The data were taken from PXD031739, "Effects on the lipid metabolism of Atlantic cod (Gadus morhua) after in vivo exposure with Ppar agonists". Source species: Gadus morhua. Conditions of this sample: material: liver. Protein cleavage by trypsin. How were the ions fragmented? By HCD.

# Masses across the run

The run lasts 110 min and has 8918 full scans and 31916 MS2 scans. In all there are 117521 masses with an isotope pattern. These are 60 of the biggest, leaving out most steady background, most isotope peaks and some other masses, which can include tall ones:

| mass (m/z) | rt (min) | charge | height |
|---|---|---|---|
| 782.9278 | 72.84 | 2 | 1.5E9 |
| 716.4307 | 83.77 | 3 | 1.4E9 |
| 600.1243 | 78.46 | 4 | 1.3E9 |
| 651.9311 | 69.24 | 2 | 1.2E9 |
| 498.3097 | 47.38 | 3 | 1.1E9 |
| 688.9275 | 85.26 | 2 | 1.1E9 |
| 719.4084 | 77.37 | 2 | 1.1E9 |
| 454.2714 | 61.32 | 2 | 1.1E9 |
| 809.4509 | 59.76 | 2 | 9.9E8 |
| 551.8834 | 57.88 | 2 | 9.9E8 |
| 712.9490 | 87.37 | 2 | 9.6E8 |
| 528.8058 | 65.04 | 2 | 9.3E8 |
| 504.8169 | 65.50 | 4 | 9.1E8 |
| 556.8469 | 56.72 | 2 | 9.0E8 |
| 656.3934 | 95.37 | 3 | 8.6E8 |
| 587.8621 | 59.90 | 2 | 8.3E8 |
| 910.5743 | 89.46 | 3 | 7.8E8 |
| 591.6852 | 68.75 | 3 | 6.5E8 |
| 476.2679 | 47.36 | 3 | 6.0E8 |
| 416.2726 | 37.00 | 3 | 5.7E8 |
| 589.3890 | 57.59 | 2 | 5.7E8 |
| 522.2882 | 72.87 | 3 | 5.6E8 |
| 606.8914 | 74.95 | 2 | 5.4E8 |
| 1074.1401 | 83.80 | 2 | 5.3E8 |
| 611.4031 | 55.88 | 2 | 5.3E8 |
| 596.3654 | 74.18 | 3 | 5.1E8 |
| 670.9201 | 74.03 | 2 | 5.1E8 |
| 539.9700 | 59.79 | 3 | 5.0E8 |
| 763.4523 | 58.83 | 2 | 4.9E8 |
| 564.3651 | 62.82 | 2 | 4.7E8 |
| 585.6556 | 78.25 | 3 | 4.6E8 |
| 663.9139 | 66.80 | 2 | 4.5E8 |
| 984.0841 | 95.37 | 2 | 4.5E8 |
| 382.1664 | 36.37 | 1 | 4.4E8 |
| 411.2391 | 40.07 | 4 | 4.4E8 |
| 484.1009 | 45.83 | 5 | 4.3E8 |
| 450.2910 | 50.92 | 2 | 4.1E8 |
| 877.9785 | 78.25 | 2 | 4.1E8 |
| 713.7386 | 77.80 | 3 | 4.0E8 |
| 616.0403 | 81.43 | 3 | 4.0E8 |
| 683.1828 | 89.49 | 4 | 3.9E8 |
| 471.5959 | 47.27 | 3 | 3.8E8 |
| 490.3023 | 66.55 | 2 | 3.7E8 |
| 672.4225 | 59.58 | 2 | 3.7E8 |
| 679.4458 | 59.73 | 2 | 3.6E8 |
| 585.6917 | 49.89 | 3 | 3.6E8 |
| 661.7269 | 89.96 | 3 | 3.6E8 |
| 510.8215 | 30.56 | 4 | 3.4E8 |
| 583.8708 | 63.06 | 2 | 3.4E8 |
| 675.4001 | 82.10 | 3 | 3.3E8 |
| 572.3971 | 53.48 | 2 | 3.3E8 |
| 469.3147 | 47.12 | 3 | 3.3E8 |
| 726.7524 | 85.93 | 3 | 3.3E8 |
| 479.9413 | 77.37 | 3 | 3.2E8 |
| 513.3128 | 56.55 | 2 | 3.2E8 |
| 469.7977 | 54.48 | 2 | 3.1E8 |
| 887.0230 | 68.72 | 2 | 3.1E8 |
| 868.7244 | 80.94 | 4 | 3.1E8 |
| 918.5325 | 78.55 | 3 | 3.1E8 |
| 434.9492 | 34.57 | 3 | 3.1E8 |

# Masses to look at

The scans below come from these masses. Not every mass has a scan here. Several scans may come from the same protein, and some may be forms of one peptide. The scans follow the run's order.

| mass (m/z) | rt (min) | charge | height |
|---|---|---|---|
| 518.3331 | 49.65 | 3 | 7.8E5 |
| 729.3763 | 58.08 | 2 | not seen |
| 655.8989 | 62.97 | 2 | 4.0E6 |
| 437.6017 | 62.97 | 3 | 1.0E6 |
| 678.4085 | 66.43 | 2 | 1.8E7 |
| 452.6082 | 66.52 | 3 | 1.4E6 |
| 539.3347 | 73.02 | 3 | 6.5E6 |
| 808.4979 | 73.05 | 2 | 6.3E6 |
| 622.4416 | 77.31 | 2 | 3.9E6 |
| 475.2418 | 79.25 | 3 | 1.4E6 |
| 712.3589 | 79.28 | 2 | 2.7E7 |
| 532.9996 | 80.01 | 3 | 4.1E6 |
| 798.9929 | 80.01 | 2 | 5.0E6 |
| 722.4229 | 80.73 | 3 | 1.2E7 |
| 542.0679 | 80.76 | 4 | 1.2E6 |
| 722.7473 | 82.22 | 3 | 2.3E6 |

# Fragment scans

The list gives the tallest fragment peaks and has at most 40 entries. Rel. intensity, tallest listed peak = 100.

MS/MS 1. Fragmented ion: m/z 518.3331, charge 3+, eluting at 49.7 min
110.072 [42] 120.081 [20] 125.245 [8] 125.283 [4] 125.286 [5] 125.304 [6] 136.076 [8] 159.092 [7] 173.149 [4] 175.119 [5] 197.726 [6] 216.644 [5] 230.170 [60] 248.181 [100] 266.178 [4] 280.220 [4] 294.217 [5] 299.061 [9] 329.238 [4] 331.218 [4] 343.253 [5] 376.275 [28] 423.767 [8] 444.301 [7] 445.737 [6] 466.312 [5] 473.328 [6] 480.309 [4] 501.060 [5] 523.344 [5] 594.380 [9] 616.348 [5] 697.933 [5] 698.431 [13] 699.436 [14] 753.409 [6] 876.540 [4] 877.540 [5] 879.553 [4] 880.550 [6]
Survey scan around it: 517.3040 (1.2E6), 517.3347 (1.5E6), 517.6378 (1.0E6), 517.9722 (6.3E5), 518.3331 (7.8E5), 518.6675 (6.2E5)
Best candidate: (tmt)-K(tmt)VC(cam)LAFK(tmt)
Conf.: 98%
From: Inositol hexakisphosphate and diphosphoinositol-pentakisphosphate kinase (LOC115558596, A0A8C5AGT4)
Explained peaks:
- y(1), 376.28
- y(2), 523.34
- y(3), 594.38
- b(1)^2, 294.22
- b(3)^2, 423.77
- b(4)^2, 480.31
- imm(F), 120.08
- cleaved tag, 230.17

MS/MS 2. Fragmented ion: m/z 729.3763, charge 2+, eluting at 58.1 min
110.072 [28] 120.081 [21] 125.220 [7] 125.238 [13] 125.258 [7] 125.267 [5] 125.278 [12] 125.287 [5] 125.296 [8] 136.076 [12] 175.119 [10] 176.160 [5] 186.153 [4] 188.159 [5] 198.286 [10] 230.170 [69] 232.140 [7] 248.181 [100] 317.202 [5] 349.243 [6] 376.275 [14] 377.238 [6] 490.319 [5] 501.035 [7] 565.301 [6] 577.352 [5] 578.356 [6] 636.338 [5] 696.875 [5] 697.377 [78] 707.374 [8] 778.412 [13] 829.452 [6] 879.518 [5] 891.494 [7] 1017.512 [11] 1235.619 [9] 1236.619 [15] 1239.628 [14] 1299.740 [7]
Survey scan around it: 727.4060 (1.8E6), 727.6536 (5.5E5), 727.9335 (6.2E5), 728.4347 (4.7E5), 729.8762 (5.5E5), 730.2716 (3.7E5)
Best candidate: (tmt)-FGMAAALSGTM(ox)R
Conf.: 90%
From: Very long-chain specific acyl-CoA dehydrogenase, mitochondrial (acadvl, A0A8C5BSU8)
Explained peaks:
- y(1), 175.12
- b(1), 377.24
- b(3), 565.30
- b(4), 636.34
- b(5), 707.37
- b(6), 778.41
- b(7), 891.49
- y(9)-64, 829.45
- y(11)-64, 1017.51
- a(1), 349.24
- p-64^2, 697.38
- imm(F), 120.08
- cleaved tag, 230.17

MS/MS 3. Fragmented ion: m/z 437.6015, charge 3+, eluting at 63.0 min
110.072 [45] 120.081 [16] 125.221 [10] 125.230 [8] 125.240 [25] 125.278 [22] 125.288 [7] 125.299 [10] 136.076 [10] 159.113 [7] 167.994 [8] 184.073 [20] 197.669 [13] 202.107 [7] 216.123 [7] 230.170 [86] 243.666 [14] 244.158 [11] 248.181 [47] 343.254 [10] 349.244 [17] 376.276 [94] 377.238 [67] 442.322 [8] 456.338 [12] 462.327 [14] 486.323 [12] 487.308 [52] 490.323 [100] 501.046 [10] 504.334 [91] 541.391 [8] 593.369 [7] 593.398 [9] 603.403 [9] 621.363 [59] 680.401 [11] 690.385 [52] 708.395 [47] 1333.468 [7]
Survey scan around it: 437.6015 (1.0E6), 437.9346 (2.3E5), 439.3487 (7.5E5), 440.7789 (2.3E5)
Best candidate: (tmt)-FLMSVQK(tmt)
Conf.: 99%
From: Uncharacterized protein (A0A8C4Z9U2)
Explained peaks:
- y(1), 376.28
- y(2), 504.33
- y(3), 603.40
- b(1), 377.24
- b(2), 490.32
- b(3), 621.36
- b(4), 708.40
- y(2)-18, 486.32
- y(2)-17, 487.31
- y(2)-17^2, 244.16
- b(4)-18, 690.39
- a(1), 349.24
- a(2), 462.33
- a(3), 593.37
- a(4), 680.40
- imm(F), 120.08
- cleaved tag, 230.17

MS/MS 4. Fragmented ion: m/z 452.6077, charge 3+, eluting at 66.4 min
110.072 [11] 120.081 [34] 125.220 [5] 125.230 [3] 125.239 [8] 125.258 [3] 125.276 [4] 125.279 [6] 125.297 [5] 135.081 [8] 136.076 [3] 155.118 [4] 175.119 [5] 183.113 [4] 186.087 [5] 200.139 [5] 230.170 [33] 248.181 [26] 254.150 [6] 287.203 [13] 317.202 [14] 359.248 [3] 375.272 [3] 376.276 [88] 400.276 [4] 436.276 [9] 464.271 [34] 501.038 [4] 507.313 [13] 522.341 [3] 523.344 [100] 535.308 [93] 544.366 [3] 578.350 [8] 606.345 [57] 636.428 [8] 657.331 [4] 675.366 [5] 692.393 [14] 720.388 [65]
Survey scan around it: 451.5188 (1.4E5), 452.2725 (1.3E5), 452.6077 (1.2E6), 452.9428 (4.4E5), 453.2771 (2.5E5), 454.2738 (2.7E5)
Best candidate: (tmt)-SFAANIFK(tmt)
Conf.: 99%
From: Very long-chain specific acyl-CoA dehydrogenase, mitochondrial (acadvl, A0A8C5BSU8)
Explained peaks:
- y(1), 376.28
- y(2), 523.34
- y(3), 636.43
- b(1), 317.20
- b(2), 464.27
- b(3), 535.31
- b(4), 606.35
- b(5), 720.39
- y(1)-17, 359.25
- a(2), 436.28
- a(3), 507.31
- a(4), 578.35
- a(5), 692.39
- int. AN, 186.09
- imm(F), 120.08
- cleaved tag, 230.17

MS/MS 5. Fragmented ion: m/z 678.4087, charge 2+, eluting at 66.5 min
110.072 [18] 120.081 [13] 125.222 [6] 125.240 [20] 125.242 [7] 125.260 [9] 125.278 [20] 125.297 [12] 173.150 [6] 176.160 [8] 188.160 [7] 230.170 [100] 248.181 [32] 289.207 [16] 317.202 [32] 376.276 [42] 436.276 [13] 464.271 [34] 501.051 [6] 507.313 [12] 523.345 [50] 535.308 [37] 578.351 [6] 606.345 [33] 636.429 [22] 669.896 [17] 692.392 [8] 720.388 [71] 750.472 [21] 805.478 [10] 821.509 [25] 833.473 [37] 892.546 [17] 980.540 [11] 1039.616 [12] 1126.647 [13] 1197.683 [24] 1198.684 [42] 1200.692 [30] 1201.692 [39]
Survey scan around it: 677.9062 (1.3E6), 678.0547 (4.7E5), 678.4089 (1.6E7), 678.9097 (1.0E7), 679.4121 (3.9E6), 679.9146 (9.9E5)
Same neutral mass as scan 4, in a different charge state and at about the same time. Recurring here: that scan's b(1), b(2), b(3), b(4), b(5), y(1), y(2) and y(3).
Best candidate: (tmt)-SFAANIFK(tmt)
Conf.: 99%
From: Very long-chain specific acyl-CoA dehydrogenase, mitochondrial (acadvl, A0A8C5BSU8)
Explained peaks:
- y(1), 376.28
- y(2), 523.35
- y(3), 636.43
- y(4), 750.47
- y(5), 821.51
- y(6), 892.55
- y(7), 1039.62
- b(1), 317.20
- b(2), 464.27
- b(3), 535.31
- b(4), 606.35
- b(5), 720.39
- b(6), 833.47
- b(7), 980.54
- a(1), 289.21
- a(2), 436.28
- a(3), 507.31
- a(4), 578.35
- a(5), 692.39
- a(6), 805.48
- p-17^2, 669.90
- imm(F), 120.08
- cleaved tag, 230.17

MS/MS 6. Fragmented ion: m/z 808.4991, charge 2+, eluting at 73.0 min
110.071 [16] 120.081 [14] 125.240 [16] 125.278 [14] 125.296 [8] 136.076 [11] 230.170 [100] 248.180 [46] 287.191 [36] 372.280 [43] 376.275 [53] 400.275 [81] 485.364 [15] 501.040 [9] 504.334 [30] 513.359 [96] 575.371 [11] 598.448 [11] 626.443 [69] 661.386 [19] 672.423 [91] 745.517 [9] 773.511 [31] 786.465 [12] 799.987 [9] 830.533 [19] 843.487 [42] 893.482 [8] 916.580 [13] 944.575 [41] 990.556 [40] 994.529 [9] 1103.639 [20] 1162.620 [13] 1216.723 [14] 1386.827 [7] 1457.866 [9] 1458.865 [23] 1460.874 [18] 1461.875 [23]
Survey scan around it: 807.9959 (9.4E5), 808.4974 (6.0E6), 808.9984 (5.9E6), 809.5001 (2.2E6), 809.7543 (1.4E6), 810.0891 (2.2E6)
Best candidate: (tmt)-GILLFGNPAQK(tmt)
Conf.: 99%
From: Very long-chain specific acyl-CoA dehydrogenase, mitochondrial (acadvl, A0A8C5BSU8)
Explained peaks:
- y(1), 376.28
- y(2), 504.33
- y(3), 575.37
- y(4), 672.42
- y(5), 786.47
- y(6), 843.49
- y(7), 990.56
- y(8), 1103.64
- y(9), 1216.72
- b(1), 287.19
- b(2), 400.28
- b(3), 513.36
- b(4), 626.44
- b(5), 773.51
- b(6), 830.53
- b(7), 944.58
- a(2), 372.28
- a(3), 485.36
- a(4), 598.45
- a(5), 745.52
- a(7), 916.58
- p-17^2, 799.99
- imm(F), 120.08
- cleaved tag, 230.17

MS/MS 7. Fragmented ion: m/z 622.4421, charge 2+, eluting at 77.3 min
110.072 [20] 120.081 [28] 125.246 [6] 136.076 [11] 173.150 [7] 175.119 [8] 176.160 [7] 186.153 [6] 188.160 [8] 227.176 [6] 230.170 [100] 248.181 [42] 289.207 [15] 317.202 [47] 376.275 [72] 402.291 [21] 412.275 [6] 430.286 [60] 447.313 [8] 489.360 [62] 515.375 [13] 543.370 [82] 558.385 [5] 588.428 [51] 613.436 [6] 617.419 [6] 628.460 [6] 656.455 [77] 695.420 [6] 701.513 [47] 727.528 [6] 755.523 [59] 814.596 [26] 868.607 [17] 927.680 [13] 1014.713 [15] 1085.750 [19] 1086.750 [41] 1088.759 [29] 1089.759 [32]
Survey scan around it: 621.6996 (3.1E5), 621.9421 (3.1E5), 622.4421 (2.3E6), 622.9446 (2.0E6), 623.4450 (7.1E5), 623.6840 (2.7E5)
Best candidate: (tmt)-SLLLVLK(tmt)
Conf.: 99%
From: Inositol hexakisphosphate and diphosphoinositol-pentakisphosphate kinase (LOC115558596, A0A8C5AGT4)
Explained peaks:
- y(1), 376.28
- y(2), 489.36
- y(3), 588.43
- y(4), 701.51
- y(5), 814.60
- y(6), 927.68
- b(1), 317.20
- b(2), 430.29
- b(3), 543.37
- b(4), 656.46
- b(5), 755.52
- b(6), 868.61
- b(2)-18, 412.28
- a(1), 289.21
- a(2), 402.29
- a(3), 515.38
- a(4), 628.46
- a(5), 727.53
- p-18^2, 613.44
- int. LL, 227.18
- cleaved tag, 230.17

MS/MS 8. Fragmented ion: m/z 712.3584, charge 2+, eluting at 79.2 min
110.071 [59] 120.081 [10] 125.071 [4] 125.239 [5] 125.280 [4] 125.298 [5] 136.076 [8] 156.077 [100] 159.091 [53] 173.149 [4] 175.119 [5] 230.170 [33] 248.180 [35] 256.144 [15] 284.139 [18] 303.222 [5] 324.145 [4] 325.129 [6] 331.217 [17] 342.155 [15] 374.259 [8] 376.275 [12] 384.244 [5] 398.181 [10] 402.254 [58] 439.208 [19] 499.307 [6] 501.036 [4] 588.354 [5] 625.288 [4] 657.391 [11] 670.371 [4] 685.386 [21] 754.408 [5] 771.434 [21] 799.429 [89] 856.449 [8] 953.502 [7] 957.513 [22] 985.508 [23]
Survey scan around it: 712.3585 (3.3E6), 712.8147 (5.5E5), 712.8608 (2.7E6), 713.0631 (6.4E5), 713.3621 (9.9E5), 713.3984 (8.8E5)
Best candidate: (tmt)-TAPWNWPWH
Conf.: 99%
From: ATP synthase F(0) complex subunit 8 (mt-atp8, P15996)
Explained peaks:
- y(1), 156.08
- y(2), 342.16
- y(3), 439.21
- y(4), 625.29
- b(1), 331.22
- b(2), 402.25
- b(3), 499.31
- b(4), 685.39
- b(5), 799.43
- b(6), 985.51
- y(2)-18, 324.15
- b(2)-18, 384.24
- a(1), 303.22
- a(2), 374.26
- a(4), 657.39
- a(5), 771.43
- a(6), 957.51
- int. PW-28, 256.14
- int. PW, 284.14
- int. PWN, 398.18
- imm(H), 110.07
- imm(W), 159.09
- cleaved tag, 230.17

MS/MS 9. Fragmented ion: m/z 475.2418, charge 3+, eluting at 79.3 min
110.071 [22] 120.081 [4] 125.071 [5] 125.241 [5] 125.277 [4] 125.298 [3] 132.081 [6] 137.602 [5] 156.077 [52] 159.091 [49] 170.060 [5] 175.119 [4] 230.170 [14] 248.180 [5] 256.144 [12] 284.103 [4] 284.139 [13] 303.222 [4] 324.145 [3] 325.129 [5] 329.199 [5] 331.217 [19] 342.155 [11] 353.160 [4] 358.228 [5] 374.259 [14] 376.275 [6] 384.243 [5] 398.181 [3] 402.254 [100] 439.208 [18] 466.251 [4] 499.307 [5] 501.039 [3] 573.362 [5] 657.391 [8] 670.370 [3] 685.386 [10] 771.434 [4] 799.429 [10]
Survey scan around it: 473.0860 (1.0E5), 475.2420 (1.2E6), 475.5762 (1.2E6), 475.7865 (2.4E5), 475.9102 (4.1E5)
The same neutral mass as scan 8, at another charge and at about the same time. Recurring here: that scan's b(1), b(2), b(3), b(4), b(5), y(1), y(2) and y(3).
Best candidate: (tmt)-TAPWNWPWH
Conf.: 99%
From: ATP synthase F(0) complex subunit 8 (mt-atp8, P15996)
Explained peaks:
- y(1), 156.08
- y(2), 342.16
- y(3), 439.21
- b(1), 331.22
- b(2), 402.25
- b(3), 499.31
- b(4), 685.39
- b(5), 799.43
- y(2)-18, 324.15
- b(2)-18, 384.24
- a(1), 303.22
- a(2), 374.26
- a(4), 657.39
- a(5), 771.43
- int. PW-28, 256.14
- int. PW, 284.14
- int. PWN, 398.18
- imm(H), 110.07
- imm(W), 159.09
- cleaved tag, 230.17

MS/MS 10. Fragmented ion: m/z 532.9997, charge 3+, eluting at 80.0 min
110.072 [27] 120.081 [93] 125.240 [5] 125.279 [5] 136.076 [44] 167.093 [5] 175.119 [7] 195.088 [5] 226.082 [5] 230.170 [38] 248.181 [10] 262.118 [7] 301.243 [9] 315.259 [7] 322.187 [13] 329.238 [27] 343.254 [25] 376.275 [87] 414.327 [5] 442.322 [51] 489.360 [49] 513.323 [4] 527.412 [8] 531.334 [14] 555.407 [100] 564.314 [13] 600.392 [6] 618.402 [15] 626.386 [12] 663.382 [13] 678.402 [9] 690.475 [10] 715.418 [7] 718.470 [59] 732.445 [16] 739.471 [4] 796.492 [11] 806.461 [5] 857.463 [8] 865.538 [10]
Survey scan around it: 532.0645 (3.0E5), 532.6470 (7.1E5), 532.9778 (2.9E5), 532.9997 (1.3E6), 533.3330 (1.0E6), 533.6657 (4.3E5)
Best candidate: (tmt)-VILYFNELK(tmt)
Conf.: 99%
From: Uncharacterized protein (A0A8C4Z9U2)
Explained peaks:
- y(1), 376.28
- y(2), 489.36
- y(3), 618.40
- y(4), 732.45
- b(1), 329.24
- b(2), 442.32
- b(3), 555.41
- b(4), 718.47
- b(5), 865.54
- y(3)-18, 600.39
- y(4)-17, 715.42
- a(1), 301.24
- a(2), 414.33
- a(3), 527.41
- a(4), 690.48
- int. FN, 262.12
- imm(F), 120.08
- imm(Y), 136.08
- cleaved tag, 230.17

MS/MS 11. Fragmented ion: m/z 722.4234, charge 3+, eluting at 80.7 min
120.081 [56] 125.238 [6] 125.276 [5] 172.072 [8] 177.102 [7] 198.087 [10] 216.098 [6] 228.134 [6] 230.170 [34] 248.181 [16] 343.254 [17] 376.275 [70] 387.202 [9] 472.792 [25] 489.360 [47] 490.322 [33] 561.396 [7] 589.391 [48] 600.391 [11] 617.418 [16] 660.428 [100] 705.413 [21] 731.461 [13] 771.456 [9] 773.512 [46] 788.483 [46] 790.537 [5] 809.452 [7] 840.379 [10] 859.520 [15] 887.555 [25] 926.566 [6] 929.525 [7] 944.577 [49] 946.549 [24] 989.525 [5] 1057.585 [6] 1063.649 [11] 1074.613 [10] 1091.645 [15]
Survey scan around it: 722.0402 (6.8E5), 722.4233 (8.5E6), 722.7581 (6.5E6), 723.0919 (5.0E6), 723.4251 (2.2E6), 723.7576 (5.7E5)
Best candidate: (tmt)-LFVALNGFQSAGNQLK(tmt)
Conf.: 99%
From: Very long-chain specific acyl-CoA dehydrogenase, mitochondrial (acadvl, A0A8C5BSU8)
Explained peaks:
- y(1), 376.28
- y(2), 489.36
- y(3), 617.42
- y(4), 731.46
- y(5), 788.48
- y(6), 859.52
- y(7), 946.55
- y(8), 1074.61
- b(1), 343.25
- b(2), 490.32
- b(3), 589.39
- b(4), 660.43
- b(5), 773.51
- b(6), 887.56
- b(7), 944.58
- b(8), 1091.65
- y(3)-17, 600.39
- y(5)-17, 771.46
- y(7)-17, 929.53
- y(8)-17, 1057.59
- b(7)-18, 926.57
- a(3), 561.40
- a(8), 1063.65
- int. NG, 172.07
- int. QS-18, 198.09
- int. QS, 216.10
- int. LN, 228.13
- imm(F), 120.08
- cleaved tag, 230.17

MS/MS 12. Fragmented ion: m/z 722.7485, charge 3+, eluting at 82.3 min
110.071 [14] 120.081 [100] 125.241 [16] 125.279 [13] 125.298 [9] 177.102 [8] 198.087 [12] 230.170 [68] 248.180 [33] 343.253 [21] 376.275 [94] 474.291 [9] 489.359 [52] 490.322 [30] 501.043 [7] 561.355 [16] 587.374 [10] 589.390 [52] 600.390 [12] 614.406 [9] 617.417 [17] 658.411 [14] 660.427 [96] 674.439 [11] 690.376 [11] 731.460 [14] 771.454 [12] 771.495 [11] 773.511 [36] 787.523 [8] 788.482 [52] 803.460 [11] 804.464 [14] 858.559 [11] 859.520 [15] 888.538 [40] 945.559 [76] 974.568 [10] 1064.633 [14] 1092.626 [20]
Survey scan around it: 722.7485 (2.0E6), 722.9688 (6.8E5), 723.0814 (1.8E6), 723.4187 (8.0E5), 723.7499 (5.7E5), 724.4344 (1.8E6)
Compared with scan 11, this peptide measures about 0.98 Da heavier. The peaks in common include that scan's b(4), b(5), y(1), y(2), y(3), y(4), y(5) and y(6). Moved by the same mass: scan 11's b(6) to 888.54, b(7) to 945.56, b(8) to 1092.63.
Best candidate: (tmt)-LFVALN(deam)GFQSAGNQLK(tmt)
Conf.: 99%
From: Very long-chain specific acyl-CoA dehydrogenase, mitochondrial (acadvl, A0A8C5BSU8)
Explained peaks:
- y(1), 376.28
- y(2), 489.36
- y(3), 617.42
- y(4), 731.46
- y(5), 788.48
- y(6), 859.52
- b(1), 343.25
- b(2), 490.32
- b(3), 589.39
- b(4), 660.43
- b(5), 773.51
- b(6), 888.54
- b(7), 945.56
- b(8), 1092.63
- y(3)-17, 600.39
- y(5)-17, 771.45
- a(8), 1064.63
- imm(F), 120.08
- cleaved tag, 230.17

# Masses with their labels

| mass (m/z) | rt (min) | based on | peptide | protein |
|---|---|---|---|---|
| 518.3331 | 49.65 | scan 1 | (tmt)-K(tmt)VC(cam)LAFK(tmt) | Inositol hexakisphosphate and diphosphoinositol-pentakisphosphate kinase (A0A8C5AGT4) |
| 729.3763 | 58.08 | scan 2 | (tmt)-FGMAAALSGTM(ox)R | acadvl |
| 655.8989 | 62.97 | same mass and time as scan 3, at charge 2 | (tmt)-FLMSVQK(tmt) | Uncharacterized protein (A0A8C4Z9U2) |
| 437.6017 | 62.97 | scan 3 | (tmt)-FLMSVQK(tmt) | Uncharacterized protein (A0A8C4Z9U2) |
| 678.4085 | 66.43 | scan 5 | (tmt)-SFAANIFK(tmt) | acadvl |
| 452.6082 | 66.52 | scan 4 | (tmt)-SFAANIFK(tmt) | acadvl |
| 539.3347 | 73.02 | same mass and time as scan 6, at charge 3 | (tmt)-GILLFGNPAQK(tmt) | acadvl |
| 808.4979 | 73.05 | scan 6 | (tmt)-GILLFGNPAQK(tmt) | acadvl |
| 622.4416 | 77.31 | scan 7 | (tmt)-SLLLVLK(tmt) | Inositol hexakisphosphate and diphosphoinositol-pentakisphosphate kinase (A0A8C5AGT4) |
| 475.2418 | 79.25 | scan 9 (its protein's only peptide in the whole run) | (tmt)-TAPWNWPWH | mt-atp8 (rests on one peptide) |
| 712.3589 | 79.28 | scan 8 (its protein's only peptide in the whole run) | (tmt)-TAPWNWPWH | mt-atp8 (rests on one peptide) |
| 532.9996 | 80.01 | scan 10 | (tmt)-VILYFNELK(tmt) | Uncharacterized protein (A0A8C4Z9U2) |
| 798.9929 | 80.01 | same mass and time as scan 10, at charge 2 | (tmt)-VILYFNELK(tmt) | Uncharacterized protein (A0A8C4Z9U2) |
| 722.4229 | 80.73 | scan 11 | (tmt)-LFVALNGFQSAGNQLK(tmt) | acadvl |
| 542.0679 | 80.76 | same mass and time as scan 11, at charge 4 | (tmt)-LFVALNGFQSAGNQLK(tmt) | acadvl |
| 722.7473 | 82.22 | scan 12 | (tmt)-LFVALN(deam)GFQSAGNQLK(tmt) | acadvl |

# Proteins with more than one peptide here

- Scans 1 and 7: 2 peptides of Inositol hexakisphosphate and diphosphoinositol-pentakisphosphate kinase (LOC115558596, A0A8C5AGT4). These scans cover residues 306-312 and 514-520 of its 1442 residues.
- Scans 2, 4, 5, 6, 11 and 12: 4 peptides of Very long-chain specific acyl-CoA dehydrogenase, mitochondrial (acadvl, A0A8C5BSU8). These scans cover residues 73-80, 189-199, 343-354 and 471-486 of its 665 residues.
- Scans 3 and 10: 2 peptides of Uncharacterized protein (A0A8C4Z9U2). These scans cover residues 1031-1037 and 1360-1368 of its 1579 residues.